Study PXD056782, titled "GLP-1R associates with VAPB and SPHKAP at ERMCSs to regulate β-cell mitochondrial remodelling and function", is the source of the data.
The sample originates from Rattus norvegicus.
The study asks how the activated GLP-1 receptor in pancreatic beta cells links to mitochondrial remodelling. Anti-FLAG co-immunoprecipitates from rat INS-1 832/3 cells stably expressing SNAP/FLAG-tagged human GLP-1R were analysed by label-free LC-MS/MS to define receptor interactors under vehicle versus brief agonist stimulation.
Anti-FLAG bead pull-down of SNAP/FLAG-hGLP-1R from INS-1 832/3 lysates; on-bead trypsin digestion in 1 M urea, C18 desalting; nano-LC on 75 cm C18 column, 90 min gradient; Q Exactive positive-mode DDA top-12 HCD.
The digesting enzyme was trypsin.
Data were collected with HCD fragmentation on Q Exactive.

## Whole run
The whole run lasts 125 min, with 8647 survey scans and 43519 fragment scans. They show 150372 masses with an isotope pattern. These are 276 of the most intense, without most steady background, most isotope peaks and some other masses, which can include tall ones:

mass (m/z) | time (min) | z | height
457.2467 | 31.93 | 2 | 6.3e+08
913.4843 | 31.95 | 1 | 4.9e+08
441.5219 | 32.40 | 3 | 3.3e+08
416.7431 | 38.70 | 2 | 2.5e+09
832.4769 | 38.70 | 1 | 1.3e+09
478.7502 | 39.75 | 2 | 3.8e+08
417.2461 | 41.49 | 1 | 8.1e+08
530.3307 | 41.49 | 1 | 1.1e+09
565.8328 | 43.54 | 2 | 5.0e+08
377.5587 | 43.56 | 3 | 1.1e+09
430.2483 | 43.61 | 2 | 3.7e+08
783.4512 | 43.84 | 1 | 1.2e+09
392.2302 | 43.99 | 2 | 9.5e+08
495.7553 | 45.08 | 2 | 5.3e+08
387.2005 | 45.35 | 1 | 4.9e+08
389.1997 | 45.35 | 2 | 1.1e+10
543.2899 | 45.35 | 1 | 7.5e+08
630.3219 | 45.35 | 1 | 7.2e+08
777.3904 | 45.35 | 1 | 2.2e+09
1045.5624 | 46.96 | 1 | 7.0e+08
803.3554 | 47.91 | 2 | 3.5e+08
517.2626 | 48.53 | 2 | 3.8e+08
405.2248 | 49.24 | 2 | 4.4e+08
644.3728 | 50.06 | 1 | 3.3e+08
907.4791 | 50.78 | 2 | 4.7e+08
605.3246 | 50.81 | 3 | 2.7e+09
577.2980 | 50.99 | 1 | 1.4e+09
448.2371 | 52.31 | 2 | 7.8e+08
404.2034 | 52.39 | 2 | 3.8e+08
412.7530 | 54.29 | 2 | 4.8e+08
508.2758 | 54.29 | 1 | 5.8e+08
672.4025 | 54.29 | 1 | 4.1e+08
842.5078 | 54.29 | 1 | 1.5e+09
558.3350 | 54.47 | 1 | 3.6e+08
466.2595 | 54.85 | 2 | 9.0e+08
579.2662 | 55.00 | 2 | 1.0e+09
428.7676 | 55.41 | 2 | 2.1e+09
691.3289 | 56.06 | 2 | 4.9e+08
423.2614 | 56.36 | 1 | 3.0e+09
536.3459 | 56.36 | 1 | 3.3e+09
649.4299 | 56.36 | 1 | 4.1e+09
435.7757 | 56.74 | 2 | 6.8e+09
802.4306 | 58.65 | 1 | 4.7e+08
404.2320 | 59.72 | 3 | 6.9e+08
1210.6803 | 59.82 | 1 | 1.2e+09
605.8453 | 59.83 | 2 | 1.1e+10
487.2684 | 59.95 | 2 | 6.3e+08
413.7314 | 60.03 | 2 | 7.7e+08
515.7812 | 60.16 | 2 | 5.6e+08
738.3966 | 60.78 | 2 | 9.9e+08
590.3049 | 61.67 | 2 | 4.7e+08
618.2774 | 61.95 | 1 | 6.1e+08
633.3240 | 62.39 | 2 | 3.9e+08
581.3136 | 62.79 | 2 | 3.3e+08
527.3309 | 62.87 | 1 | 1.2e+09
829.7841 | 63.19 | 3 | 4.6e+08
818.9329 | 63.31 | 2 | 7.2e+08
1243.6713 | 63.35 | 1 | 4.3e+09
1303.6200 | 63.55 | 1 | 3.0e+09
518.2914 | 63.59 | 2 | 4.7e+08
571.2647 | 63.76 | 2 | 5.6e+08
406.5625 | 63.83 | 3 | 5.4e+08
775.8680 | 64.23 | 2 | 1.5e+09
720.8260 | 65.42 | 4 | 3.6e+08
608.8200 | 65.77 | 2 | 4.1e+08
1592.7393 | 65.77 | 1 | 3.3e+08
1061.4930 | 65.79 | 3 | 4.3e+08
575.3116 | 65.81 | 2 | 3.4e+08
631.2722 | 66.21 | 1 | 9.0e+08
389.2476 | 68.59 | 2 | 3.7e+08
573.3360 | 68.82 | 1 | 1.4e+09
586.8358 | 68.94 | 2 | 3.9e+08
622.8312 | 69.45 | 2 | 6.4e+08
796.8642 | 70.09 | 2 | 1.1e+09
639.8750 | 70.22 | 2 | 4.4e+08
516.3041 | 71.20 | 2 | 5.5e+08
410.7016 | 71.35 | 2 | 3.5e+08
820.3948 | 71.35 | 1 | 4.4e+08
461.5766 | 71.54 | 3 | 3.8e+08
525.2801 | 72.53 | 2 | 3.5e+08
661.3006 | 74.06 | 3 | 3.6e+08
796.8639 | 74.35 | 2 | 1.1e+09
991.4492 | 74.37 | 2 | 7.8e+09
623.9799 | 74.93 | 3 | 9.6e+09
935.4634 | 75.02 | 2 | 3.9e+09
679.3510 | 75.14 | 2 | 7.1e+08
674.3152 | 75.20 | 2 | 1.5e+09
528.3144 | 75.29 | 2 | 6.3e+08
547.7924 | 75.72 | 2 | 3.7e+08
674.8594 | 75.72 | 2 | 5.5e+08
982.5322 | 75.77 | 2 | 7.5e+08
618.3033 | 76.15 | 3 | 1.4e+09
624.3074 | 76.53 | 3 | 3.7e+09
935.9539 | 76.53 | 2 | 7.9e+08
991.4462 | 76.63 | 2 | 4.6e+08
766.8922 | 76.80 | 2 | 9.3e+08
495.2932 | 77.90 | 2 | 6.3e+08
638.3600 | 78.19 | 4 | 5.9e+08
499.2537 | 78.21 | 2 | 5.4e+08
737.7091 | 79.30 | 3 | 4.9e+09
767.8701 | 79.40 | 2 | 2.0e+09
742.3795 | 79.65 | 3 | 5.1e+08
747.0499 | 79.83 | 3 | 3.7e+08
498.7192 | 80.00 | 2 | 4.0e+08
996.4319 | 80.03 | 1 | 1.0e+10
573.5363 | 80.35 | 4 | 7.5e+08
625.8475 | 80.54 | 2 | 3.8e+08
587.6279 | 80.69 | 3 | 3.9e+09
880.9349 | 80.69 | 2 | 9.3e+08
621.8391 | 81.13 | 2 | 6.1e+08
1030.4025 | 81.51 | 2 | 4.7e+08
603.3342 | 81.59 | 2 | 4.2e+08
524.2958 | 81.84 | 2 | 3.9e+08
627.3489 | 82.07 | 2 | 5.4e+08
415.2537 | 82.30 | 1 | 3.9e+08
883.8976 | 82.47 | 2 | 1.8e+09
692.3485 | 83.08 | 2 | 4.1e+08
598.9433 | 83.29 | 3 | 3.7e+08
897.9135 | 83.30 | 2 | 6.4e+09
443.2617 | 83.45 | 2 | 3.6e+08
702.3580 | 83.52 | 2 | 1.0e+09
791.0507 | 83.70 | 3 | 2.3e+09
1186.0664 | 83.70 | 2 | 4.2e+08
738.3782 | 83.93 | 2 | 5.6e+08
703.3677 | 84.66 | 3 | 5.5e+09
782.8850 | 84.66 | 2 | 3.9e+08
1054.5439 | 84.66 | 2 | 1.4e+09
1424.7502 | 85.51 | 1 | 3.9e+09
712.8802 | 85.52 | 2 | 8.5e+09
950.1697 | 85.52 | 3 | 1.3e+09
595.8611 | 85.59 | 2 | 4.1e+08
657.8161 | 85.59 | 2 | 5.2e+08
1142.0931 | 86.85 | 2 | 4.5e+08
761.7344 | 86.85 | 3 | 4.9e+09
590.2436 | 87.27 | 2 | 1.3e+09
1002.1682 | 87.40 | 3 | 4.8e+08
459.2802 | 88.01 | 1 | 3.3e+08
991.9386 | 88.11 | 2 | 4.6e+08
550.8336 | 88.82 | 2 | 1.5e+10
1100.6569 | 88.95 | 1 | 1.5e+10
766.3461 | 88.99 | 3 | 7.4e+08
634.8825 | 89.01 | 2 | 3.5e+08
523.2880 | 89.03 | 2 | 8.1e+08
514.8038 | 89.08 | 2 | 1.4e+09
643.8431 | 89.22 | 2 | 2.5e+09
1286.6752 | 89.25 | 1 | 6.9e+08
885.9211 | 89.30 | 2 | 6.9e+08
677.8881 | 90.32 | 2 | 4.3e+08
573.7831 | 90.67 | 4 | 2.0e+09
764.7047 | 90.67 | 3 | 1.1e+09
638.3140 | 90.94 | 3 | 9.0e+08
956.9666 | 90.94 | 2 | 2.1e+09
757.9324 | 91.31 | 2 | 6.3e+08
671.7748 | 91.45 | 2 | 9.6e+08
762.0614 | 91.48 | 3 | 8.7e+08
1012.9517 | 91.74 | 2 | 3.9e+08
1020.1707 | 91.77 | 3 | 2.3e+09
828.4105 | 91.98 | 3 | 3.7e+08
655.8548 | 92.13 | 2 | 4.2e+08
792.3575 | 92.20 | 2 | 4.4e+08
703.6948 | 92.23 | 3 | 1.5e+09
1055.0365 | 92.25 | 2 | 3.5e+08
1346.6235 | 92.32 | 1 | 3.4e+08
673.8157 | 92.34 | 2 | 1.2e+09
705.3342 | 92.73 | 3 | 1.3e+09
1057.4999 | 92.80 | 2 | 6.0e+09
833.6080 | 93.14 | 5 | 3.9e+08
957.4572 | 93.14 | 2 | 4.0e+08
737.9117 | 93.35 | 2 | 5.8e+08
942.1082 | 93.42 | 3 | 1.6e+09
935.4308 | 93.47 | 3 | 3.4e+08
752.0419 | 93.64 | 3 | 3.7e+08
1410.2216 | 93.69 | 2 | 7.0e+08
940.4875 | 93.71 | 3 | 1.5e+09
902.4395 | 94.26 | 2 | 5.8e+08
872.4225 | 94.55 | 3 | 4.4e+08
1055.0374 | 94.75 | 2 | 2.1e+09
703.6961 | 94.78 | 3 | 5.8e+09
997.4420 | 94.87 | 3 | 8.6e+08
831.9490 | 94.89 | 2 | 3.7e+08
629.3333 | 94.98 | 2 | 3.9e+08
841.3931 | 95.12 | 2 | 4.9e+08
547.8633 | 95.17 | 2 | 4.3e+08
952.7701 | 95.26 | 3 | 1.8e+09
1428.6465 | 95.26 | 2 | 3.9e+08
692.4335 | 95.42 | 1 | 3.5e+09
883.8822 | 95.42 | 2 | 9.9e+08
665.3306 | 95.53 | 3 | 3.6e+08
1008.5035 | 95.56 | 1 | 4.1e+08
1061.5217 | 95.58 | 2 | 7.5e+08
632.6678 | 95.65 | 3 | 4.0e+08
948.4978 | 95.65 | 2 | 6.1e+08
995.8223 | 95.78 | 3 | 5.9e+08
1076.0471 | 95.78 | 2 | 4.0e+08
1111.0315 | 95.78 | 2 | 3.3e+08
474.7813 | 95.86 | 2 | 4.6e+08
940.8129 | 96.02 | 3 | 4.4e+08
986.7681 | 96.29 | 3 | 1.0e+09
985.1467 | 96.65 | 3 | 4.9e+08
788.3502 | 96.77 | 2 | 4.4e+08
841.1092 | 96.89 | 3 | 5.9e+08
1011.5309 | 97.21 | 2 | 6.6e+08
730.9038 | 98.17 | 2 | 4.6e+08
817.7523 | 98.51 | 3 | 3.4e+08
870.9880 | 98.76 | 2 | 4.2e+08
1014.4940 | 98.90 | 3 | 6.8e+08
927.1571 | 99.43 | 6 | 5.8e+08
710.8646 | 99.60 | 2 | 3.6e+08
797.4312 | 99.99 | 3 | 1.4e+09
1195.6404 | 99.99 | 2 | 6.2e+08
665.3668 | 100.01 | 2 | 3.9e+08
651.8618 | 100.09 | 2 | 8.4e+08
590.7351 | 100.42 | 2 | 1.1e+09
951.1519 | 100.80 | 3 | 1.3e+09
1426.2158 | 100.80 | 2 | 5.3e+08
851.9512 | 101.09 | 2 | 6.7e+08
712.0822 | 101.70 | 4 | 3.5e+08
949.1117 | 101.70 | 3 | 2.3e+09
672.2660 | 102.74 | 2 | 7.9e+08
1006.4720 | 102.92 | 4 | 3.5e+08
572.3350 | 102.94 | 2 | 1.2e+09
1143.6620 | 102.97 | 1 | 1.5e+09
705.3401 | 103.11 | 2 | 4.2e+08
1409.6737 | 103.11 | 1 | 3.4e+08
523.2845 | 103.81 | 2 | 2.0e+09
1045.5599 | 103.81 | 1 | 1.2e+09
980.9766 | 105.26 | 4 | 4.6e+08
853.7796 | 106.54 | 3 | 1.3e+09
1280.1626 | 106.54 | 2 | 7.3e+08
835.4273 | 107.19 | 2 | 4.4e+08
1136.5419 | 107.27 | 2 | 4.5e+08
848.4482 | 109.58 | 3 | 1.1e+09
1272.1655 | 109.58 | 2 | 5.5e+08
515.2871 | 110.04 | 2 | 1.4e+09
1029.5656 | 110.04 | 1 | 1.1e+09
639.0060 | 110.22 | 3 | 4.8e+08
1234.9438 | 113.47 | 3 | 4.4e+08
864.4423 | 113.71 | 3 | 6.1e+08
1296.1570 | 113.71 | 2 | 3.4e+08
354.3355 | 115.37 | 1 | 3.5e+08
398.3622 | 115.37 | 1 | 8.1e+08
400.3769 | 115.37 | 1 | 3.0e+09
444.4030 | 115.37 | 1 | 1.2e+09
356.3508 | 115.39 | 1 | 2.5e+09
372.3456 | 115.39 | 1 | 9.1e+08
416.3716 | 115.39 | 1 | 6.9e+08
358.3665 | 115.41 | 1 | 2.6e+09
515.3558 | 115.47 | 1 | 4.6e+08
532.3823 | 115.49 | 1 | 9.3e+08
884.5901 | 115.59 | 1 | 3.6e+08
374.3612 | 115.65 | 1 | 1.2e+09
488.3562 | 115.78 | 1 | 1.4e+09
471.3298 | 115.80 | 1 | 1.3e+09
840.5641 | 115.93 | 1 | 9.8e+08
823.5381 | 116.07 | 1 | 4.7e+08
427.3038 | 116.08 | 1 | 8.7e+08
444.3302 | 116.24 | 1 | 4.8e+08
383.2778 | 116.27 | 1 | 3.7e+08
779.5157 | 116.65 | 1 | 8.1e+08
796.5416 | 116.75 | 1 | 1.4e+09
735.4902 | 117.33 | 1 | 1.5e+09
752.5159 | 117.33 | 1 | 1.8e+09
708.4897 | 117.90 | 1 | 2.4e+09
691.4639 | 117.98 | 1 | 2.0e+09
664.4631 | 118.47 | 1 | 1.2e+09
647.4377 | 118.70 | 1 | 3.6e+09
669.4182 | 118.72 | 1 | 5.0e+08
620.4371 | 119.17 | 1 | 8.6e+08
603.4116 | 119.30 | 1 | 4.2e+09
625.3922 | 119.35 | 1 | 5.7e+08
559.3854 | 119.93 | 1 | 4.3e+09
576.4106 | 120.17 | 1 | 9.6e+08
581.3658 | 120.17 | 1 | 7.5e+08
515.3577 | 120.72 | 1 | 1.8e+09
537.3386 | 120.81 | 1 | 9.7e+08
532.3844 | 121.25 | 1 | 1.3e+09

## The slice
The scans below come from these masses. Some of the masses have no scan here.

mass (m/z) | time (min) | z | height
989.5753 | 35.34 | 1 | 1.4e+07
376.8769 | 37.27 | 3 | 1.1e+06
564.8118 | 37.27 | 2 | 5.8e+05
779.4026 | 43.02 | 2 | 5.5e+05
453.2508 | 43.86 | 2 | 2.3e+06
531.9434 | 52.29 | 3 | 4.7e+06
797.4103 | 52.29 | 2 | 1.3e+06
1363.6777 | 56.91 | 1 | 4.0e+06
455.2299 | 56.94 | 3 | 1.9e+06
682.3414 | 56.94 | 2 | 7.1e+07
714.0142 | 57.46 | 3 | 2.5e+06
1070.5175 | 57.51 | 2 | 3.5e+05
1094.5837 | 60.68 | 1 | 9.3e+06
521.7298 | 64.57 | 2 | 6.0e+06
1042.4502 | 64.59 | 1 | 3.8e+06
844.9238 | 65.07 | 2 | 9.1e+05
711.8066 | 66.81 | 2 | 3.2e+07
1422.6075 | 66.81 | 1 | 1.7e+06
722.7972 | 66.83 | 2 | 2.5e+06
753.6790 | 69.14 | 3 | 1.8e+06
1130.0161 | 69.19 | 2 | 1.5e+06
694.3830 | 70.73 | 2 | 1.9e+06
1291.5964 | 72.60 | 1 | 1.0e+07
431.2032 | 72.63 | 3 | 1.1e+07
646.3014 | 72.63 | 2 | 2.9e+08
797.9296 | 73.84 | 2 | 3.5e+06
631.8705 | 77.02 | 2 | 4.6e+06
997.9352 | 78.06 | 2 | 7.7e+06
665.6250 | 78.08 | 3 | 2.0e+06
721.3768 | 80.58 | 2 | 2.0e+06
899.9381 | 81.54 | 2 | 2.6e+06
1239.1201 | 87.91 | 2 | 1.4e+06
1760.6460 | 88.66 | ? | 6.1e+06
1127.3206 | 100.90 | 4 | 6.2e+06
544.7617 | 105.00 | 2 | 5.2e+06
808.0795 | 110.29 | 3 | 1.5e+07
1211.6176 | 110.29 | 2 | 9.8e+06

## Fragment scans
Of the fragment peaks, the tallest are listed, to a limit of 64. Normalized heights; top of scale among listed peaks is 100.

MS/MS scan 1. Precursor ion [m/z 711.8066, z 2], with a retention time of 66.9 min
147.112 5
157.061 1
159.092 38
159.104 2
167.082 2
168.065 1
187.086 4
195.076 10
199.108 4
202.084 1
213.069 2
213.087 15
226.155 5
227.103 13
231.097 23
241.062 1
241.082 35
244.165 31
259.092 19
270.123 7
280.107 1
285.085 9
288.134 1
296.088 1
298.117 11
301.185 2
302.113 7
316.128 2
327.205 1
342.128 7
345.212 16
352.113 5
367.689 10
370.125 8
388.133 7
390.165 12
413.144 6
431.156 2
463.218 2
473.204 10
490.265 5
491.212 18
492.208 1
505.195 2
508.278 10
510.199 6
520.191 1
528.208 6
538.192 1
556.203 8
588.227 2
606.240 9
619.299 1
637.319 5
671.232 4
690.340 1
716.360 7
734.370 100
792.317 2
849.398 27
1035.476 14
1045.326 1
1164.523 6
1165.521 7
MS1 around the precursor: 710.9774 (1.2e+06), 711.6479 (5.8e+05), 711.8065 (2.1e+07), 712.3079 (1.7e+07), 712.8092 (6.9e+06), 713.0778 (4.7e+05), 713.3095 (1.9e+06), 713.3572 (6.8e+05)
Putative peptide: EEEWDPEYTPK, 0.99
Annotation:
147.112 → y(1)+
159.092 → W immonium
199.108 → internal TP
213.087 → internal DP
226.155 → y(2)-H2O+
227.103 → internal PE
231.097 → a(2)+
241.082 → b(2)-H2O+
244.165 → y(2)+
259.092 → b(2)+
288.134 → internal EW-CO
298.117 → internal EW-H2O
302.113 → internal WD
316.128 → internal EW
327.205 → y(3)-H2O+
342.128 → internal DPE
345.212 → y(3)+
367.689 → y(6)++
370.125 → b(3)-H2O+
388.133 → b(3)+
390.165 → internal PEY
413.144 → internal EWD-H2O
431.156 → internal EWD
490.265 → y(4)-H2O+
491.212 → internal PEYT
505.195 → internal DPEY
508.278 → y(4)+
528.208 → internal EWDP
556.203 → b(4)-H2O+
637.319 → y(5)+
671.232 → b(5)-H2O+
716.360 → y(6)-H2O+
734.370 → y(6)+
849.398 → y(7)+
1035.476 → y(8)+
1164.523 → y(9)+
1165.521 → y(9)+ isotope

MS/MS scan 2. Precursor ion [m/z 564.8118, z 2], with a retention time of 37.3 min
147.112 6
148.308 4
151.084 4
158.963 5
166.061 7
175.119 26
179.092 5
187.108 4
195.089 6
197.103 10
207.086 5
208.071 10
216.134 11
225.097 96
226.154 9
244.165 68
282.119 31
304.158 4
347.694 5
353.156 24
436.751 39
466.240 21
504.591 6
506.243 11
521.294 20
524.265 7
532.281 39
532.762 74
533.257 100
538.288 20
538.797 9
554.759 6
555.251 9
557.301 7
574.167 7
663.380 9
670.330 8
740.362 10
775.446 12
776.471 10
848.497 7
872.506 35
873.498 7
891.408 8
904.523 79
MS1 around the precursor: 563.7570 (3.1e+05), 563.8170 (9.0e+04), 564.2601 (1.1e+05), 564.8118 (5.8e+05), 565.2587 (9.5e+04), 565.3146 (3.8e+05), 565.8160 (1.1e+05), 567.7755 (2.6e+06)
Putative peptide: SHGALGFSKPK, 0.99
Annotation:
147.112 → y(1)+
195.089 → internal HG
197.103 → a(2)+
207.086 → b(2)-H2O+
216.134 → internal SK
225.097 → b(2)+
226.154 → y(2)-H2O+
244.165 → y(2)+
282.119 → b(3)+
353.156 → b(4)+
466.240 → b(5)+
521.294 → y(10)++
663.380 → y(6)+
670.330 → b(7)+
776.471 → y(7)+
904.523 → y(9)+

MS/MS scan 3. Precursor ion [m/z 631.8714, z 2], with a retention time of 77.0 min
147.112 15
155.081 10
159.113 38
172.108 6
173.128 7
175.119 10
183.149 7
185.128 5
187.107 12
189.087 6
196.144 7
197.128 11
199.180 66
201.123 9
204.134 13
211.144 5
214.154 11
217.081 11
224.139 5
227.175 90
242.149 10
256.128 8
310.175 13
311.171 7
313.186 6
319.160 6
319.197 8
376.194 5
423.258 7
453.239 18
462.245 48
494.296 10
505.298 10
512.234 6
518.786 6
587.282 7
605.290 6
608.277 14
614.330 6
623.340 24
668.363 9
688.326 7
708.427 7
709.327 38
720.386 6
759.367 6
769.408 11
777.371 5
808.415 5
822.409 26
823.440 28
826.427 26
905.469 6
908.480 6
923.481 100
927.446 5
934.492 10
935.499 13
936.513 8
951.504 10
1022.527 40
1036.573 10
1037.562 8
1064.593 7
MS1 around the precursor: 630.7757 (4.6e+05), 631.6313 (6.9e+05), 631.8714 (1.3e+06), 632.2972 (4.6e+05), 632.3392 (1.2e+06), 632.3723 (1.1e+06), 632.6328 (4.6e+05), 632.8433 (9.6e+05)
Putative peptide: LLLPGTYSVTAK, 0.99
Annotation:
147.112 → y(1)+
155.081 → internal PG
159.113 → internal SV-CO
183.149 → internal LP-CO
187.107 → internal SV
199.180 → a(2)+
201.123 → y(2)-NH3+
211.144 → internal LP
227.175 → b(2)+
256.128 → internal PGT
319.197 → y(3)+
453.239 → y(9)-H2O++
462.245 → y(9)++
505.298 → y(5)+
518.786 → y(10)++
605.290 → internal PGTYSV
668.363 → y(6)+
769.408 → y(7)+
808.415 → y(8)-H2O+
826.427 → y(8)+
905.469 → y(9)-H2O+
923.481 → y(9)+
1036.573 → y(10)+
Another precursor seems to contribute: QALQDTLALYK, charge 2, m/z 632.35; its peaks: y(2)+ 310.175, b(3)+ 313.186, y(3)+ 423.258, y(4)+ 494.296, y(6)+ 708.427, y(9)+ 1064.593

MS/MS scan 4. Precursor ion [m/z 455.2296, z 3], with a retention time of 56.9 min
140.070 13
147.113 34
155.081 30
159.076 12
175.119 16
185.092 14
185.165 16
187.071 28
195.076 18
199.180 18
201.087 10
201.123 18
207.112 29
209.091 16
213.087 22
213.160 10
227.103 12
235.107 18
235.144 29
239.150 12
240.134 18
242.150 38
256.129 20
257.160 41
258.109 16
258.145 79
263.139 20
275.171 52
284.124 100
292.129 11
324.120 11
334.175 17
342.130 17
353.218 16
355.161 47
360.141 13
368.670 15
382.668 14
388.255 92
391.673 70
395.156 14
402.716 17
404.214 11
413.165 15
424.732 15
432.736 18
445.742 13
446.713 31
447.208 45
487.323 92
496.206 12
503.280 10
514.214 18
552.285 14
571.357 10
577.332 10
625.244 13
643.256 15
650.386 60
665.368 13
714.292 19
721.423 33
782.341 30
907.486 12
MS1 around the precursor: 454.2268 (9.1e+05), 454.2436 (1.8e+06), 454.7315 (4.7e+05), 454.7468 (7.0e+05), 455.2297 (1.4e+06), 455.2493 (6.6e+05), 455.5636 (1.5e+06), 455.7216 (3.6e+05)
Putative peptide: ETEPGEAYVIQK, 0.99
Annotation:
147.113 → y(1)+
213.087 → b(2)-H2O+
257.160 → y(2)-H2O+
258.109 → internal GEA
258.145 → y(2)-NH3+
275.171 → y(2)+
284.124 → internal EPG
334.175 → internal AYV
342.130 → b(3)-H2O+
355.161 → internal PGEA
360.141 → b(3)+
388.255 → y(3)+
413.165 → internal EPGE
487.323 → y(4)+
496.206 → b(5)-H2O+
514.214 → b(5)+
625.244 → b(6)-H2O+
643.256 → b(6)+
650.386 → y(5)+
714.292 → b(7)+
721.423 → y(6)+
907.486 → y(8)+

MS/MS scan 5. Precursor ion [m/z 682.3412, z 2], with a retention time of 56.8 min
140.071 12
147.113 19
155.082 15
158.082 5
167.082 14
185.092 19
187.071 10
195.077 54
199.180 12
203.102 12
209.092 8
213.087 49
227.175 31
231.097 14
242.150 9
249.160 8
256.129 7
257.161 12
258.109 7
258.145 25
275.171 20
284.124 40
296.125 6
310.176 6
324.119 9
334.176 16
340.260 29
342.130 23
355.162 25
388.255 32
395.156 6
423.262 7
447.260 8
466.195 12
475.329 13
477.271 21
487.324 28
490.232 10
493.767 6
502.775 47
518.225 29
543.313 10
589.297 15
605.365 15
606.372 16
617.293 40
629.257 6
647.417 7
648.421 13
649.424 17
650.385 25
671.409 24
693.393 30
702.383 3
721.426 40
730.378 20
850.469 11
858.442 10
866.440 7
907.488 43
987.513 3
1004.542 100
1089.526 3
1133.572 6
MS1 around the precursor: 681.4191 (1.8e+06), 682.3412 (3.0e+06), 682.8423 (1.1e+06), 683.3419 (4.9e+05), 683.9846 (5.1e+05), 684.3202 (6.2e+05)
The same neutral mass as scan 4, at another charge and at about the same time. The peaks in common include scan 4's y(1)+, y(2)+, y(3)+, y(4)+, y(5)+, y(6)+ and y(8)+.
Putative peptide: ETEPGEAYVIQK, 0.99
Annotation:
147.113 → y(1)+
155.082 → internal PG
187.071 → internal GE
203.102 → a(2)+
213.087 → b(2)-H2O+
231.097 → b(2)+
242.150 → internal IQ
257.161 → y(2)-H2O+
258.109 → internal GEA
258.145 → y(2)-NH3+
275.171 → y(2)+
284.124 → internal EPG
334.176 → internal AYV
342.130 → b(3)-H2O+
355.162 → internal PGEA
388.255 → y(3)+
447.260 → internal AYVI
487.324 → y(4)+
493.767 → y(9)-H2O++
502.775 → y(9)++
518.225 → internal PGEAY
617.293 → internal PGEAYV
650.385 → y(5)+
721.426 → y(6)+
850.469 → y(7)+
907.488 → y(8)+
987.513 → y(9)-NH3+
1004.542 → y(9)+

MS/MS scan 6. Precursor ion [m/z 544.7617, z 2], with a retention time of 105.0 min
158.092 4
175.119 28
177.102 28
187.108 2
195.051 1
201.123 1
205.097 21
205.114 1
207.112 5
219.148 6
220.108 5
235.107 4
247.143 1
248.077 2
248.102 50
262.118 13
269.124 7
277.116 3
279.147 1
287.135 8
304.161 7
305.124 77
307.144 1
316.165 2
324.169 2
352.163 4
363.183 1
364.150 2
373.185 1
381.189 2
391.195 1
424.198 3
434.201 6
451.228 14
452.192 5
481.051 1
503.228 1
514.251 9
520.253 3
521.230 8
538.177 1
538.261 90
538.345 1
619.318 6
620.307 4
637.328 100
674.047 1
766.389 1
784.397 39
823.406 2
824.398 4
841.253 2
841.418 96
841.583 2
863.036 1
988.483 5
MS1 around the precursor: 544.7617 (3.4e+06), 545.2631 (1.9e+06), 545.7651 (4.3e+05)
Putative peptide: (carb)-GFGFVSFER, 0.90
Annotation:
158.092 → y(1)-NH3+
175.119 → y(1)+
177.102 → internal FG-CO
187.108 → internal VS
205.097 → internal FG
207.112 → internal SF-CO
219.148 → internal FV-CO
220.108 → a(2)+
235.107 → internal SF
247.143 → internal FV
248.102 → b(2)+
277.116 → internal FE
287.135 → y(2)-NH3+
304.161 → y(2)+
305.124 → b(3)+
352.163 → internal FGF
364.150 → internal SFE
391.195 → internal GFVS
424.198 → a(4)+
434.201 → y(3)-NH3+
451.228 → y(3)+
452.192 → b(4)+
520.253 → y(4)-H2O+
521.230 → y(4)-NH3+
538.261 → y(4)+
619.318 → y(5)-H2O+
620.307 → y(5)-NH3+
637.328 → y(5)+
766.389 → y(6)-H2O+
784.397 → y(6)+
823.406 → y(7)-H2O+
824.398 → y(7)-NH3+
841.418 → y(7)+
988.483 → y(8)+

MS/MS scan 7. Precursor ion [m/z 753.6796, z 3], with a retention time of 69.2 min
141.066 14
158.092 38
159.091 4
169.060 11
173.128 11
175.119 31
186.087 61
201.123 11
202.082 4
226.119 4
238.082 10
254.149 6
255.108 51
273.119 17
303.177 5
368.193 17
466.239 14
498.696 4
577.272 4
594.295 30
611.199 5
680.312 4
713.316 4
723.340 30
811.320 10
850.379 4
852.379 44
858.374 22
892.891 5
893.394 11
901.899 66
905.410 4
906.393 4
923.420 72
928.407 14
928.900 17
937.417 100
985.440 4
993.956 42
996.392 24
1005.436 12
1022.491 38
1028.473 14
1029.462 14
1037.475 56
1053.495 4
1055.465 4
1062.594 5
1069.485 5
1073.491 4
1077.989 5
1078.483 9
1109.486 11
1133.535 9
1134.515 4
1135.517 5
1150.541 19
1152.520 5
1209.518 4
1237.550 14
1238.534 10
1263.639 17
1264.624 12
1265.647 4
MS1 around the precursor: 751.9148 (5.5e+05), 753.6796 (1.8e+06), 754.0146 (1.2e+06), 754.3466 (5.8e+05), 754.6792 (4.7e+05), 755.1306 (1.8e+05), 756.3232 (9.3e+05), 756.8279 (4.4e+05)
Putative peptide: NASLASSNNDLQVAEEQYQR plus a sodium ion in place of a proton (+21.982 Da), site not determined, 0.90
Annotation:
158.092 → a(2)+
169.060 → b(2)-NH3+
173.128 → internal SL-CO
175.119 → y(1)+
186.087 → b(2)+
201.123 → internal SL
202.082 → internal SN
255.108 → b(3)-H2O+
273.119 → b(3)+
303.177 → y(2)+
368.193 → b(4)-H2O+
466.239 → y(3)+
577.272 → y(4)-NH3+
594.295 → y(4)+
723.340 → y(5)+
852.379 → y(6)+
858.374 → y(14)++
892.891 → y(15)-H2O++
893.394 → y(15)-NH3++
901.899 → y(15)++
905.410 → y(7)-H2O+
906.393 → y(7)-NH3+
923.420 → y(7)+
928.407 → y(16)-H2O++
928.900 → y(16)-NH3++
937.417 → y(16)++
985.440 → y(17)-NH3++
993.956 → y(17)++
996.392 → b(10)+
1022.491 → y(8)+
1028.473 → y(18)-H2O++
1037.475 → y(18)++
1109.486 → b(11)+
1133.535 → y(9)-NH3+
1150.541 → y(9)+
1237.550 → b(12)+
1263.639 → y(10)+

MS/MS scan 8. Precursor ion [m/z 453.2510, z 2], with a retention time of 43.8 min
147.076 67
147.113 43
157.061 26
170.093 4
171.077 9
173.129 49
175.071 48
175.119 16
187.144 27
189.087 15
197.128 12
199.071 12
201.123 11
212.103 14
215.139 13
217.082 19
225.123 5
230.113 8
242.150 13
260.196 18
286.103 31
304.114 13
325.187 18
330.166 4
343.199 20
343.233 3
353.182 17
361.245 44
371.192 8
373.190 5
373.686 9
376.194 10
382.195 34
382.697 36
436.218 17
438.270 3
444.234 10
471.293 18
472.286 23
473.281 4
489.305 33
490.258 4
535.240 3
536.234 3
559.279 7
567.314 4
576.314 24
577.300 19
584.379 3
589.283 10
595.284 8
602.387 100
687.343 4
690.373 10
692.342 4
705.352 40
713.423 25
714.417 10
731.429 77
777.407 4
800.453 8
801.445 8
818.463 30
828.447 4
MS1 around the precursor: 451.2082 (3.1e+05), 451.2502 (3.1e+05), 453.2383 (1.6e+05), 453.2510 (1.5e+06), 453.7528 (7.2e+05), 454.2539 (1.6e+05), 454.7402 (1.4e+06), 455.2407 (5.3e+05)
Putative peptide: SSELQTIK, 0.99
Annotation:
147.076 → a(2)+
147.113 → y(1)+
157.061 → b(2)-H2O+
175.071 → b(2)+
187.144 → internal TI-CO
189.087 → internal SE-CO
197.128 → internal TI-H2O
199.071 → internal SE-H2O
212.103 → internal QT-H2O
215.139 → internal TI
217.082 → internal SE
230.113 → internal QT
242.150 → internal LQ
260.196 → y(2)+
286.103 → b(3)-H2O+
304.114 → b(3)+
325.187 → internal LQT-H2O
330.166 → internal SEL
343.199 → internal LQT
343.233 → y(3)-H2O+
353.182 → internal ELQ-H2O
361.245 → y(3)+
371.192 → internal ELQ
471.293 → y(4)-H2O+
489.305 → y(4)+
584.379 → y(5)-H2O+
602.387 → y(5)+
713.423 → y(6)-H2O+
731.429 → y(6)+
800.453 → y(7)-H2O+
818.463 → y(7)+

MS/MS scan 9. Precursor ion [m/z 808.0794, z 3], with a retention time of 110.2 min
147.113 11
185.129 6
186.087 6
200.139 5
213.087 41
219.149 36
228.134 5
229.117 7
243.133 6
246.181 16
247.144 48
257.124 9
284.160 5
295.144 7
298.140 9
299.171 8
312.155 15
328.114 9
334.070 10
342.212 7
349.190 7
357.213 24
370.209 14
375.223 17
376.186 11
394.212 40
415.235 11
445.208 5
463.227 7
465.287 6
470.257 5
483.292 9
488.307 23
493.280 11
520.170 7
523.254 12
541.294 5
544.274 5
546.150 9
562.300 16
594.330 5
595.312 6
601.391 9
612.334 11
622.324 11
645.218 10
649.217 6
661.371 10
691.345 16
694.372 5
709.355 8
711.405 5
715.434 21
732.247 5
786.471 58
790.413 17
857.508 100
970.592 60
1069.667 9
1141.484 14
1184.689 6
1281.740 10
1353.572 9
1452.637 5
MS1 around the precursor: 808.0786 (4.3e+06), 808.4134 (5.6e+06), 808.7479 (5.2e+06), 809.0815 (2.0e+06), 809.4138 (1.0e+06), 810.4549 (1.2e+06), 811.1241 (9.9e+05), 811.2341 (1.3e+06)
Putative peptide: VFFVESVCDDPDVIAANILEVK, 0.99
Annotation:
147.113 → y(1)+
185.129 → internal IA
186.087 → internal AN
200.139 → internal NI-CO
213.087 → internal DP
219.149 → a(2)+
228.134 → internal NI
229.117 → internal VE
243.133 → internal LE
246.181 → y(2)+
247.144 → b(2)+
257.124 → internal AAN
295.144 → internal FF
299.171 → internal ANI
312.155 → internal PDV
328.114 → internal DDP
334.070 → internal CDD
357.213 → y(3)-H2O+
370.209 → internal IAAN
375.223 → y(3)+
376.186 → internal FVE
394.212 → b(3)+
465.287 → a(4)+
470.257 → internal NILE
488.307 → y(4)+
493.280 → b(4)+
523.254 → internal FFVE
594.330 → a(5)+
601.391 → y(5)+
622.324 → b(5)+
691.345 → b(6)-H2O+
709.355 → b(6)+
715.434 → y(6)+
786.471 → y(7)+
790.413 → b(7)-H2O+
857.508 → y(8)+
970.592 → y(9)+
1069.667 → y(10)+
1141.484 → b(10)+
1184.689 → y(11)+
1281.740 → y(12)+
1353.572 → b(12)+
1452.637 → b(13)+

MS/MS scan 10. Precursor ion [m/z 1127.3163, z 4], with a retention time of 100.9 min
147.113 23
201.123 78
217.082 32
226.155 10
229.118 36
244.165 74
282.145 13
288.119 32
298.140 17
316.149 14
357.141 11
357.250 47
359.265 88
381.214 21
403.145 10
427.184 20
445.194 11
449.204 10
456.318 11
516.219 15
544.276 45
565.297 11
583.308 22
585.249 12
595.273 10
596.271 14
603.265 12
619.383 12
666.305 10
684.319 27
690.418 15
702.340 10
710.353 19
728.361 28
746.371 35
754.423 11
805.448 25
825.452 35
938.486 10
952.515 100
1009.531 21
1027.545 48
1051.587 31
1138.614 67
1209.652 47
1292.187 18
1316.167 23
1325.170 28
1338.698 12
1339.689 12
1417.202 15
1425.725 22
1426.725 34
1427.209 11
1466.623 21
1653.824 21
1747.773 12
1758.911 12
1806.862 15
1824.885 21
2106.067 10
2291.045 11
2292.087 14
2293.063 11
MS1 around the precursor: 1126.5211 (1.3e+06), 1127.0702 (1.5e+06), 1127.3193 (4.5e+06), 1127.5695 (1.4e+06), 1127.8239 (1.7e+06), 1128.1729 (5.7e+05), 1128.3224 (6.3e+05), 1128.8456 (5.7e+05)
Putative peptide: WFTHASPTLFNAGTNRPQLSSCFLLSMKDDSIEGIYDTLK picked at isotope +2, 0.50 or DLIEDEAEEVGVTLKSTQPTLWM(ox)GVATDAWTAPIAAQIYKK picked at isotope +1, 0.10 or WFTHASPTLFN(deam)AGTNRPQLSSCFLLSMKDDSIEGIYDTLK picked at isotope +1, 0.05 or anything else, 0.35
Annotation for the first candidate:
147.113 → y(1)+
316.149 → b(2)-H2O+
938.486 → y(8)+
1051.587 → y(9)+
1138.614 → y(10)+

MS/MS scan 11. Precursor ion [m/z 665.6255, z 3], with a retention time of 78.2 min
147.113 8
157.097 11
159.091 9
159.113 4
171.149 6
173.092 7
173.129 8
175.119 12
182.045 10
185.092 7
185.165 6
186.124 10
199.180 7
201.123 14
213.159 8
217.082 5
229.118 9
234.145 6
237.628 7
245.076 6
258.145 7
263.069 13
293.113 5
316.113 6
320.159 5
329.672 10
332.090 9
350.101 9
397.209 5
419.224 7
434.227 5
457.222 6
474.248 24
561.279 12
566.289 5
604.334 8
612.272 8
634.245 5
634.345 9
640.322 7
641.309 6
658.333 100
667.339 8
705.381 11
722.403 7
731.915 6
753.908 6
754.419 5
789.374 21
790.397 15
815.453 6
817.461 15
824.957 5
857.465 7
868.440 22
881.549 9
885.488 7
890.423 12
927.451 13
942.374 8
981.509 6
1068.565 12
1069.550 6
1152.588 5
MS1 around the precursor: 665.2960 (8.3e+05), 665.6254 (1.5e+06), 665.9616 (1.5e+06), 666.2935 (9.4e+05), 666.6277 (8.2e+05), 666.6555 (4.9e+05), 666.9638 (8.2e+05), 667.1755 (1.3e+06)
Putative peptide: VGYYETDNYTMPSPAMR, 0.99
Annotation:
157.097 → b(2)+
175.119 → y(1)+
185.092 → internal PS
217.082 → internal TD
229.118 → y(4)-NH3++
237.628 → y(4)++
293.113 → internal YE
320.159 → b(3)+
329.672 → y(6)++
457.222 → y(4)-NH3+
474.248 → y(4)+
561.279 → y(5)+
612.272 → b(5)+
640.322 → y(6)-H2O+
641.309 → y(6)-NH3+
658.333 → y(6)+
789.374 → y(7)+
890.423 → y(8)+
942.374 → b(8)+

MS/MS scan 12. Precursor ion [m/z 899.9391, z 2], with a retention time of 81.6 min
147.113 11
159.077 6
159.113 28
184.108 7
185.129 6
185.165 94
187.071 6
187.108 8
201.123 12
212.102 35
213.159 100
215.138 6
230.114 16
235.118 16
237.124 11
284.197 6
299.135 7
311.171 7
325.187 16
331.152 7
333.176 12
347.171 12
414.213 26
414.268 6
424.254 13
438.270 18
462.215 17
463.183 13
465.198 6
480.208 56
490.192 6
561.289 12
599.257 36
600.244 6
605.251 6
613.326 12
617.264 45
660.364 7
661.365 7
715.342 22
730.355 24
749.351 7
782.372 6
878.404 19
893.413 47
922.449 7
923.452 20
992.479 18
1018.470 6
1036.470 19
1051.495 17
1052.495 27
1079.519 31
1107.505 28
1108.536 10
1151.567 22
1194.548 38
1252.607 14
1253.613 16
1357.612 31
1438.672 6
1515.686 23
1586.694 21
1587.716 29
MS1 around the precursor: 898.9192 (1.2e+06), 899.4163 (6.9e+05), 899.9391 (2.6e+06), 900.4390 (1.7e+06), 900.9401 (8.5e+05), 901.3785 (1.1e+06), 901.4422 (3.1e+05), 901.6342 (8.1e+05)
Putative peptide: VLAGTYDSVYLHPNSY, 0.99
Annotation:
159.077 → internal GT
159.113 → internal SV-CO
184.108 → internal PN-CO
185.129 → internal LA
185.165 → a(2)+
187.108 → internal SV
212.102 → internal PN
213.159 → b(2)+
230.114 → internal AGT
235.118 → internal HP
284.197 → b(3)+
299.135 → internal PNS
414.213 → internal YLH
424.254 → b(5)-H2O+
463.183 → y(4)-NH3+
465.198 → internal YDSV
480.208 → y(4)+
599.257 → y(5)-H2O+
600.244 → y(5)-NH3+
617.264 → y(5)+
730.355 → y(6)+
893.413 → y(7)+
992.479 → y(8)+
1051.495 → b(10)-H2O+
1079.519 → y(9)+
1194.548 → y(10)+
1357.612 → y(11)+
1515.686 → y(13)+
1586.694 → y(14)+

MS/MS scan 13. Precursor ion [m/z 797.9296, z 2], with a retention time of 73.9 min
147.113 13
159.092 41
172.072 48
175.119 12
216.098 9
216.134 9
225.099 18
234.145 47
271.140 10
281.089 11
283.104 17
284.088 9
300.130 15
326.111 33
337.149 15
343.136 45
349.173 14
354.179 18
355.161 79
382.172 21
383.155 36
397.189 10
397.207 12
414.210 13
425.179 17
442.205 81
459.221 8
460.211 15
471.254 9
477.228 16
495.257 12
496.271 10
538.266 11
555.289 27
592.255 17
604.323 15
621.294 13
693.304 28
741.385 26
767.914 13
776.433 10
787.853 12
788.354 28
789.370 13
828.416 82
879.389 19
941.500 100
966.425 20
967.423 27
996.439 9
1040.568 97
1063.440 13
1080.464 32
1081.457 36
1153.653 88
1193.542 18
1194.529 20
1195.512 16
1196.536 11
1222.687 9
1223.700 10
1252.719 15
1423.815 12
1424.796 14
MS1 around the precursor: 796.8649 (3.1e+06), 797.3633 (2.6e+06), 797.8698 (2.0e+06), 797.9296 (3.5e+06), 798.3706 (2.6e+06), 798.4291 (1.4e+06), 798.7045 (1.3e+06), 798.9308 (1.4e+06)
Putative peptide: (carb)-QGNVLVISHQAVMR, 0.90
Annotation:
172.072 → b(1)+
175.119 → y(1)+
225.099 → internal SH
271.140 → internal GNV
326.111 → b(3)-NH3+
343.136 → b(3)+
414.210 → a(4)+
425.179 → b(4)-NH3+
442.205 → b(4)+
471.254 → y(8)++
496.271 → b(9)++
538.266 → b(5)-NH3+
555.289 → b(5)+
604.323 → y(5)+
741.385 → y(6)+
828.416 → y(7)+
941.500 → y(8)+
1040.568 → y(9)+
1153.653 → y(10)+
1252.719 → y(11)+

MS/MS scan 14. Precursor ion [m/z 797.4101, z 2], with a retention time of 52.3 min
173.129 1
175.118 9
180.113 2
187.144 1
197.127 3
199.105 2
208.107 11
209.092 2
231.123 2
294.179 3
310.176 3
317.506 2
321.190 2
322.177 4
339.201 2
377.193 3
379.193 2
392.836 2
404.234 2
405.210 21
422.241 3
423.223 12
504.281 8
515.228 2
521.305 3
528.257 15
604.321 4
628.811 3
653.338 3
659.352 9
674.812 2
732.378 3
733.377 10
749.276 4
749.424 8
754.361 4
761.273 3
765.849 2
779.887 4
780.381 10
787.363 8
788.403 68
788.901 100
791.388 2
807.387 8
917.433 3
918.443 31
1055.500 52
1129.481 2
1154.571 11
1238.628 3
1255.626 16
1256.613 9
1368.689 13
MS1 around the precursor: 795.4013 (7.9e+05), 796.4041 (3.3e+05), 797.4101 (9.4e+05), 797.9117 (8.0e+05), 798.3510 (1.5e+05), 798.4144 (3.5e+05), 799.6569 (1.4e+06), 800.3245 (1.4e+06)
Putative peptide: QPITVHEGQNICVR, 0.99
Annotation:
175.118 → y(1)+
208.107 → b(2)-H2O+
209.092 → b(2)-NH3+
321.190 → b(3)-H2O+
322.177 → b(3)-NH3+
339.201 → b(3)+
377.193 → y(3)+
422.241 → b(4)-H2O+
423.223 → b(4)-NH3+
521.305 → b(5)-H2O+
528.257 → y(9)++
604.321 → y(5)+
659.352 → b(6)-NH3+
732.378 → y(6)+
733.377 → y(13)++
788.403 → precursor-H2O++
788.901 → precursor-NH3++
918.443 → y(8)+
1055.500 → y(9)+
1154.571 → y(10)+
1255.626 → y(11)+
1368.689 → y(12)+

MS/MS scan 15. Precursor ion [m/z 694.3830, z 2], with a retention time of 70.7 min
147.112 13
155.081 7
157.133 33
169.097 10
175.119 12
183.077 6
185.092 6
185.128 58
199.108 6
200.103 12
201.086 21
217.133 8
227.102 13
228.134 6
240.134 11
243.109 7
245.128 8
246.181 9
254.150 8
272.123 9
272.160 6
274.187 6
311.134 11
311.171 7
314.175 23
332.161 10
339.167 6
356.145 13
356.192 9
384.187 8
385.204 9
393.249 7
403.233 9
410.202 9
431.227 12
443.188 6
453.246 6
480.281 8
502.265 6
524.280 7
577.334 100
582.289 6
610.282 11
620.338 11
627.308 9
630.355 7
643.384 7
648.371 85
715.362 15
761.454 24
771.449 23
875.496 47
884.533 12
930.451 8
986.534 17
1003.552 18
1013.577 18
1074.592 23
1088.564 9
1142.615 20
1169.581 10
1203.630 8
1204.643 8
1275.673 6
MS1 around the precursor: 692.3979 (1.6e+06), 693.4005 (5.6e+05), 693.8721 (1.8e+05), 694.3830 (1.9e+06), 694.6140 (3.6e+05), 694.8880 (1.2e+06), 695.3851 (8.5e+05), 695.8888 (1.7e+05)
Putative peptide: LAEAQNIAPSFVK, 0.99
Annotation:
147.112 → y(1)+
157.133 → a(2)+
169.097 → internal AP
183.077 → internal AE-H2O
185.092 → internal PS
185.128 → b(2)+
200.103 → internal AQ
201.086 → internal AE
228.134 → internal NI
243.109 → internal QN
246.181 → y(2)+
272.123 → internal AEA
332.161 → internal PSF
356.192 → internal QNI
385.204 → b(4)+
393.249 → y(3)+
431.227 → internal PSFV
443.188 → internal EAQN
480.281 → y(4)+
577.334 → y(5)+
610.282 → b(6)-NH3+
627.308 → b(6)+
630.355 → y(6)-H2O+
648.371 → y(6)+
761.454 → y(7)+
875.496 → y(8)+
986.534 → y(9)-NH3+
1003.552 → y(9)+
1074.592 → y(10)+
1203.630 → y(11)+
1204.643 → y(11)+ isotope
Another precursor seems to contribute: FPEEIQQQIVR, charge 2, m/z 693.87; its peaks: y(1)+ 175.119, b(2)+ 245.128, y(2)+ 274.187, y(5)+ 643.384, y(6)+ 771.449, y(7)+ 884.533, y(8)+ 1013.577, y(9)+ 1142.615

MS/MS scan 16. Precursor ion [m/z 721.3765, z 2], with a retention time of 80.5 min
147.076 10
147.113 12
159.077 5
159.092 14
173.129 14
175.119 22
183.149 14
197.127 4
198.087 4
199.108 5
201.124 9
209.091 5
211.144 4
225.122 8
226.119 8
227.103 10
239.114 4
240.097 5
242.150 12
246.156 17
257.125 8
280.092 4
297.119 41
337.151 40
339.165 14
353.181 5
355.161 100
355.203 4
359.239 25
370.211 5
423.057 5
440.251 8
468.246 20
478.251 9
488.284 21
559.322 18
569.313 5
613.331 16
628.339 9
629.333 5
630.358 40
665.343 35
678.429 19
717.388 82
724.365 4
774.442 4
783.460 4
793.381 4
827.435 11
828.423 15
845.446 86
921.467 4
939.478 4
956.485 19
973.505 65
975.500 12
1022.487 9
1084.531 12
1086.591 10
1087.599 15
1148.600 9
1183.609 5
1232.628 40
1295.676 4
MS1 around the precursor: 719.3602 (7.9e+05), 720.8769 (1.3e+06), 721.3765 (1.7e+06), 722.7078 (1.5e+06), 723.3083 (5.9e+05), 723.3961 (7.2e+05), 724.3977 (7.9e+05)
Putative peptide: no reliable match

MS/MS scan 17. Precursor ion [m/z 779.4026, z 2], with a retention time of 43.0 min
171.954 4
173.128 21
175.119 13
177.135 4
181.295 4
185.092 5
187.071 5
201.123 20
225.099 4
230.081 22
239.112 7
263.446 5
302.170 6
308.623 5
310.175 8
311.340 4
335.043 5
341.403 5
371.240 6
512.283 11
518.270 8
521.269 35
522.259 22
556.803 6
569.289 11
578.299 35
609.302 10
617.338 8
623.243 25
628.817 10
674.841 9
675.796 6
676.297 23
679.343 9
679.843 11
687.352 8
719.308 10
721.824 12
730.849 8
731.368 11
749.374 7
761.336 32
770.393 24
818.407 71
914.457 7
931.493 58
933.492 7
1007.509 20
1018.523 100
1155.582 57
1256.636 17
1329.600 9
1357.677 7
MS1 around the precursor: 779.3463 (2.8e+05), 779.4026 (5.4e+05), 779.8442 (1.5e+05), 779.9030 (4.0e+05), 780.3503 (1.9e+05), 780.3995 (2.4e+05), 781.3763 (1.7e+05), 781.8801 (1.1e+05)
Putative peptide: SLTTHSISNVQQSR, 0.99
Annotation:
173.128 → a(2)+
175.119 → y(1)+
201.123 → b(2)+
225.099 → internal HS
239.112 → internal TH
302.170 → b(3)+
518.270 → y(4)+
522.259 → b(5)-H2O+
569.289 → y(10)-H2O++
578.299 → y(10)++
609.302 → b(6)-H2O+
617.338 → y(5)+
628.817 → y(11)++
679.343 → y(12)++
679.843 → y(12)++ isotope
731.368 → y(6)+
770.393 → precursor-H2O++
818.407 → y(7)+
914.457 → y(8)-NH3+
931.493 → y(8)+
1018.523 → y(9)+
1155.582 → y(10)+
1256.636 → y(11)+
1357.677 → y(12)+

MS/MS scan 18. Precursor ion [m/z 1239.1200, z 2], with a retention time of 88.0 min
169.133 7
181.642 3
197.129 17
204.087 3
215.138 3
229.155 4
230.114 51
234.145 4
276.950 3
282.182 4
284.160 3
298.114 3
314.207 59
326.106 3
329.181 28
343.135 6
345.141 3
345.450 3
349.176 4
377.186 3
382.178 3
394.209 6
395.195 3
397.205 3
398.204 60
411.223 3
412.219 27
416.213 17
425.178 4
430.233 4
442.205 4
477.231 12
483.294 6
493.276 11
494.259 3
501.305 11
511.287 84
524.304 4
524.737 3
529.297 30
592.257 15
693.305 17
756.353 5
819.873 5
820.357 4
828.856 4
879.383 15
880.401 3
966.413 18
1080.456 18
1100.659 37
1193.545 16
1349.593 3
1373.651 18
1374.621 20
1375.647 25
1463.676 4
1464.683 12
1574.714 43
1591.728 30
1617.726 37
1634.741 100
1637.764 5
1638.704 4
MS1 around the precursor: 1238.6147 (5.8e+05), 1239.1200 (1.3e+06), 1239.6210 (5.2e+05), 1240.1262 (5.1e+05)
Putative peptide: unknown

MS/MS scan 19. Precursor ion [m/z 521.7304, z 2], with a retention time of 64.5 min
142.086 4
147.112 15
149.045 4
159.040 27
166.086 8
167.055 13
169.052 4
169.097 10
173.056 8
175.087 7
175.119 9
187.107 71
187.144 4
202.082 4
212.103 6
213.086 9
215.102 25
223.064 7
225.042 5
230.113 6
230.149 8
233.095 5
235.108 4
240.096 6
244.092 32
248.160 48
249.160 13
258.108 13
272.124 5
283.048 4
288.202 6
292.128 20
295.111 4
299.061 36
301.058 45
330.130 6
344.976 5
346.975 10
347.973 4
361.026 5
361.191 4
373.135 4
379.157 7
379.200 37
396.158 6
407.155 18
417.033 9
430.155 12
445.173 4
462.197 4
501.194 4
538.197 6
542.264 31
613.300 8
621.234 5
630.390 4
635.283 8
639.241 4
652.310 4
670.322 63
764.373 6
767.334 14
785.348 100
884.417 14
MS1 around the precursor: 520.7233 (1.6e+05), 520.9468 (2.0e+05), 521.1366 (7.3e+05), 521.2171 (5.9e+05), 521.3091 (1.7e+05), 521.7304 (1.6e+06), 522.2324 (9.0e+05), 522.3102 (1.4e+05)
Putative peptide: (carb)-DVDGAYMTK, 0.90
Annotation:
147.112 → y(1)+
159.040 → b(1)+
173.056 → internal DG
187.107 → internal VD-CO
215.102 → internal VD
230.113 → a(2)+
230.149 → y(2)-H2O+
233.095 → internal MT
235.108 → internal AY
240.096 → b(2)-H2O+
244.092 → internal DGA
248.160 → y(2)+
258.108 → b(2)+
272.124 → internal VDG
292.128 → internal GAY
295.111 → internal YM
361.191 → y(3)-H2O+
373.135 → b(3)+
379.200 → y(3)+
396.158 → internal YMT
407.155 → internal DGAY
430.155 → b(4)+
501.194 → b(5)+
542.264 → y(4)+
613.300 → y(5)+
652.310 → y(6)-H2O+
670.322 → y(6)+
767.334 → y(7)-H2O+
785.348 → y(7)+
884.417 → y(8)+

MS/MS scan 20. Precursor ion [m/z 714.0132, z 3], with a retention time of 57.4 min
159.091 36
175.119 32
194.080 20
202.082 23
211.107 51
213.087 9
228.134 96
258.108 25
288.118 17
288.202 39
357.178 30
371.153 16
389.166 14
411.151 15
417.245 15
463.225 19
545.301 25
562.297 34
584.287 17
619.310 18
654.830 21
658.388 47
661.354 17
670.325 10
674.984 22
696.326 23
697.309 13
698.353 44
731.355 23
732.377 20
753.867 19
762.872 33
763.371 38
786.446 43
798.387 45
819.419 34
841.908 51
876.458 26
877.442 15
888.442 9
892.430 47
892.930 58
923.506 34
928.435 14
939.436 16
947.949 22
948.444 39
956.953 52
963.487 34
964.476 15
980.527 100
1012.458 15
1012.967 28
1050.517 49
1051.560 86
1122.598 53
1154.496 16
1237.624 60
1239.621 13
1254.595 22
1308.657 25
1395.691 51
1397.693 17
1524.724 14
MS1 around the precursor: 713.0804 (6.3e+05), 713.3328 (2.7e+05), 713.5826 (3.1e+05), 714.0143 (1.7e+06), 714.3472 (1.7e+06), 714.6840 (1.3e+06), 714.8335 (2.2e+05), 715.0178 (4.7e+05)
Putative peptide: VQETSAESADAAGHQLQELR, 0.99
Annotation:
175.119 → y(1)+
211.107 → b(2)-NH3+
228.134 → b(2)+
258.108 → internal QE
288.118 → internal SAE
288.202 → y(2)+
357.178 → b(3)+
389.166 → internal ETSA
417.245 → y(3)+
545.301 → y(4)+
619.310 → y(11)++
654.830 → y(12)++
658.388 → y(5)+
698.353 → y(13)++
753.867 → y(14)-H2O++
762.872 → y(14)++
763.371 → y(14)++ isotope
786.446 → y(6)+
798.387 → y(15)++
841.908 → y(16)++
892.430 → y(17)++
892.930 → y(17)++ isotope
923.506 → y(7)+
947.949 → y(18)-H2O++
948.444 → y(18)-NH3++
956.953 → y(18)++
963.487 → y(8)-NH3+
980.527 → y(8)+
1012.458 → y(19)-NH3++
1012.967 → y(19)-NH3++ isotope
1051.560 → y(9)+
1122.598 → y(10)+
1237.624 → y(11)+
1308.657 → y(12)+
1395.691 → y(13)+
1524.724 → y(14)+

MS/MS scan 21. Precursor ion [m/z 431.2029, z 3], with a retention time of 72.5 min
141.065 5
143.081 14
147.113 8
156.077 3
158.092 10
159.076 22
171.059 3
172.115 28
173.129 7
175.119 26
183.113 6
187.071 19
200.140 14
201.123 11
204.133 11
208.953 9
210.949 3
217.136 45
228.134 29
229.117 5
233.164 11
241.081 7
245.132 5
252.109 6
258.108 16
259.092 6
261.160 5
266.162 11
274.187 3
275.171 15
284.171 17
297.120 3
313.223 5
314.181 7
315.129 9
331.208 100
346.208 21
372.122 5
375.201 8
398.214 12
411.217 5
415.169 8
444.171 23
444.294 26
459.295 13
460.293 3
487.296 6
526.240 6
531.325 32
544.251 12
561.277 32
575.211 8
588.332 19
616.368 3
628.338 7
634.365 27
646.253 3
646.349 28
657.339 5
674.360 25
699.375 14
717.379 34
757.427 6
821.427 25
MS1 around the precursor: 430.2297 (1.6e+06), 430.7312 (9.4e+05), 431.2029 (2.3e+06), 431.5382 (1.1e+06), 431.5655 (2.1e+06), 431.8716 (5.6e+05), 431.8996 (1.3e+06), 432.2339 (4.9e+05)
Putative peptide: DAQEMADSLGVR, 0.99
Annotation:
158.092 → y(1)-NH3+
159.076 → a(2)+
173.129 → internal SL-CO
175.119 → y(1)+
183.113 → internal SL-H2O
187.071 → b(2)+
201.123 → internal SL
258.108 → internal QE
266.162 → y(5)++
274.187 → y(2)+
297.120 → b(3)-H2O+
314.181 → y(3)-NH3+
315.129 → b(3)+
331.208 → y(3)+
444.171 → b(4)+
444.294 → y(4)+
531.325 → y(5)+
575.211 → b(5)+
628.338 → y(6)-H2O+
646.253 → b(6)+
646.349 → y(6)+
699.375 → y(7)-H2O+
Another precursor seems to contribute: MIGGLFIYNHK, charge 3, m/z 431.57; its peaks: y(1)+ 147.113, b(2)+ 245.132, y(2)+ 284.171, y(3)+ 398.214, y(4)+ 561.277, y(5)+ 674.360, y(6)+ 821.427

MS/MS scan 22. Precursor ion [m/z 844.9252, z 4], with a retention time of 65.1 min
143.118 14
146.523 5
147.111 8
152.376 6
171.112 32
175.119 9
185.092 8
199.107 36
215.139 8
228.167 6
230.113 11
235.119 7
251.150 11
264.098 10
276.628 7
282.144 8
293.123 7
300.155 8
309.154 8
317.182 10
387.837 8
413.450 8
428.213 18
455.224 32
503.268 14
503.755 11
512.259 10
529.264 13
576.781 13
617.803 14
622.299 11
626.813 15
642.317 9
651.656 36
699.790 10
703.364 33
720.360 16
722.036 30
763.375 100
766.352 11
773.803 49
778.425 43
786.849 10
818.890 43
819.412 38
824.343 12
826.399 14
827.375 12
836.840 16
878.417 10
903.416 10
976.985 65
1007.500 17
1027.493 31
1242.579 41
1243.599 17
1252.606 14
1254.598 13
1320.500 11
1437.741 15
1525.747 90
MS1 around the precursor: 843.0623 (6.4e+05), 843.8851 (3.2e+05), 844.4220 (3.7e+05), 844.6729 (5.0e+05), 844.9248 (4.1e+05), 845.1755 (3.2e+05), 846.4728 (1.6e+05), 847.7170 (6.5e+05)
Putative peptide: GLPTQQKPDLNETPTTQPSVSDSHLAELQDK picked at isotope +2, 0.60 or anything else, 0.40
Annotation:
143.118 → a(2)+
147.111 → y(1)+
171.112 → b(2)+
185.092 → internal PS
199.107 → internal PT
230.113 → internal TQ
251.150 → internal HL
282.144 → internal TPT-H2O
300.155 → internal TPT
428.213 → internal PTTQ
455.224 → internal PTQQ
512.259 → y(9)-NH3++
651.656 → y(18)+++
703.364 → y(6)+
763.375 → y(14)++
818.890 → y(15)-NH3++
976.985 → y(18)++
1027.493 → y(19)++
1242.579 → y(11)+
1254.598 → y(23)-NH3++
1525.747 → y(14)+

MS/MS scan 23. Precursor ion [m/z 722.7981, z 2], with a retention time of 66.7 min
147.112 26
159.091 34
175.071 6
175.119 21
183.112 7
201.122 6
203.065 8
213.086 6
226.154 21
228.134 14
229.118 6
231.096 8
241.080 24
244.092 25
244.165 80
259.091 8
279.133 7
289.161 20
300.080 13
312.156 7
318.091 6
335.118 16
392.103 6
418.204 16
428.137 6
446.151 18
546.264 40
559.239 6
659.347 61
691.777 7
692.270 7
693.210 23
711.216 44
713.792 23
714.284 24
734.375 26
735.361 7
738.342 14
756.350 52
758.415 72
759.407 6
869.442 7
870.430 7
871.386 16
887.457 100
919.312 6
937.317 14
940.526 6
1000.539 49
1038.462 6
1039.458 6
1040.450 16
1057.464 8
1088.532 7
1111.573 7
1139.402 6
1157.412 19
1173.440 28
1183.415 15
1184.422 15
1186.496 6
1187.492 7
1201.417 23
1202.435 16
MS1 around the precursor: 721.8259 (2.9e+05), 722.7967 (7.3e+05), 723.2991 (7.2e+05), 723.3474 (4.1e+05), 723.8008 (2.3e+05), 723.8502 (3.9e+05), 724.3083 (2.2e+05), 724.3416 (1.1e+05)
Against scan 1, this peptide measures about 21.98 Da heavier. The peaks in common include that scan's b(2)+, y(1)+, y(2)+ and y(6)+. Shifted by that mass: that scan's y(7)+ to 871.386, y(8)+ to 1057.464, y(9)+ to 1186.496.
Putative peptide: EEEWDPEYTPK plus a sodium ion in place of a proton (+21.982 Da), site not determined, 0.90
Annotation:
147.112 → y(1)+
159.091 → W immonium
226.154 → y(2)-H2O+
231.096 → a(2)+
241.080 → b(2)-H2O+
244.165 → y(2)+
259.091 → b(2)+
693.210 → b(5)-H2O+
711.216 → b(5)+
713.792 → precursor-H2O++
714.284 → precursor-NH3++
734.375 → y(6)+
871.386 → y(7)+
919.312 → b(7)-H2O+
937.317 → b(7)+
1039.458 → y(8)-H2O+
1040.450 → y(8)-NH3+
1057.464 → y(8)+
1173.440 → a(9)+
1183.415 → b(9)-H2O+
1184.422 → b(9)-H2O+ isotope
1186.496 → y(9)+
1187.492 → y(9)+ isotope
1201.417 → b(9)+

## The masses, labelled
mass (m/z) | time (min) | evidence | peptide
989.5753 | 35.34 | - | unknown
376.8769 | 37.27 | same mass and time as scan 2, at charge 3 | SHGALGFSKPK
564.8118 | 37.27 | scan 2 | SHGALGFSKPK
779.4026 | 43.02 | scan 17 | SLTTHSISNVQQSR
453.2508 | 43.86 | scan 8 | SSELQTIK
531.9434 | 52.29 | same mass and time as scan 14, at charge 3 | QPITVHEGQNICVR
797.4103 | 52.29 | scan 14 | QPITVHEGQNICVR
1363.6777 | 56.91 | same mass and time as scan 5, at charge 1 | ETEPGEAYVIQK
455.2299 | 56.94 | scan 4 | ETEPGEAYVIQK
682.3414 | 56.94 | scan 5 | ETEPGEAYVIQK
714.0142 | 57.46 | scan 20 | VQETSAESADAAGHQLQELR
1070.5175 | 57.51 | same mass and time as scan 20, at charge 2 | VQETSAESADAAGHQLQELR
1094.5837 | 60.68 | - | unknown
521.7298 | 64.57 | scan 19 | (carb)-DVDGAYMTK
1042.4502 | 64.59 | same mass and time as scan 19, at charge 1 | (carb)-DVDGAYMTK
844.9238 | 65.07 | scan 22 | GLPTQQKPDLNETPTTQPSVSDSHLAELQDK picked at isotope +2 (uncertain)
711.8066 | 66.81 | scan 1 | EEEWDPEYTPK
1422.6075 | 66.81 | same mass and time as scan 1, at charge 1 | EEEWDPEYTPK
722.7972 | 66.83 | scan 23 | EEEWDPEYTPK with a sodium ion in place of a proton (+21.982 Da) (unlocalised)
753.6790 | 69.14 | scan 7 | NASLASSNNDLQVAEEQYQR + a sodium ion in place of a proton (+21.982 Da) (site open)
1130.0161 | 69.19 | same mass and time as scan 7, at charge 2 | NASLASSNNDLQVAEEQYQR with a sodium ion in place of a proton (+21.982 Da); the site is not settled
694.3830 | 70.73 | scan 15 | LAEAQNIAPSFVK
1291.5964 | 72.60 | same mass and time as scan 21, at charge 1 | DAQEMADSLGVR
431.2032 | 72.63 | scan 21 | DAQEMADSLGVR
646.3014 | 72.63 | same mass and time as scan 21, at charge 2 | DAQEMADSLGVR
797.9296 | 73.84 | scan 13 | (carb)-QGNVLVISHQAVMR
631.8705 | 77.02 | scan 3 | LLLPGTYSVTAK
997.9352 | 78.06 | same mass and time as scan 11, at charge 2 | VGYYETDNYTMPSPAMR
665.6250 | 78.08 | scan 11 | VGYYETDNYTMPSPAMR
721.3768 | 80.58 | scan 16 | unknown
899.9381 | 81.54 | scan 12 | VLAGTYDSVYLHPNSY
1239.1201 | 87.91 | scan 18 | unknown
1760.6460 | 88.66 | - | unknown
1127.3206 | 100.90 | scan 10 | WFTHASPTLFNAGTNRPQLSSCFLLSMKDDSIEGIYDTLK picked at isotope +2 (only a guess)
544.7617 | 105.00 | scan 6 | (carb)-GFGFVSFER
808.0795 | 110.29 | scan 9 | VFFVESVCDDPDVIAANILEVK
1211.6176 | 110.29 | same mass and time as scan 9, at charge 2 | VFFVESVCDDPDVIAANILEVK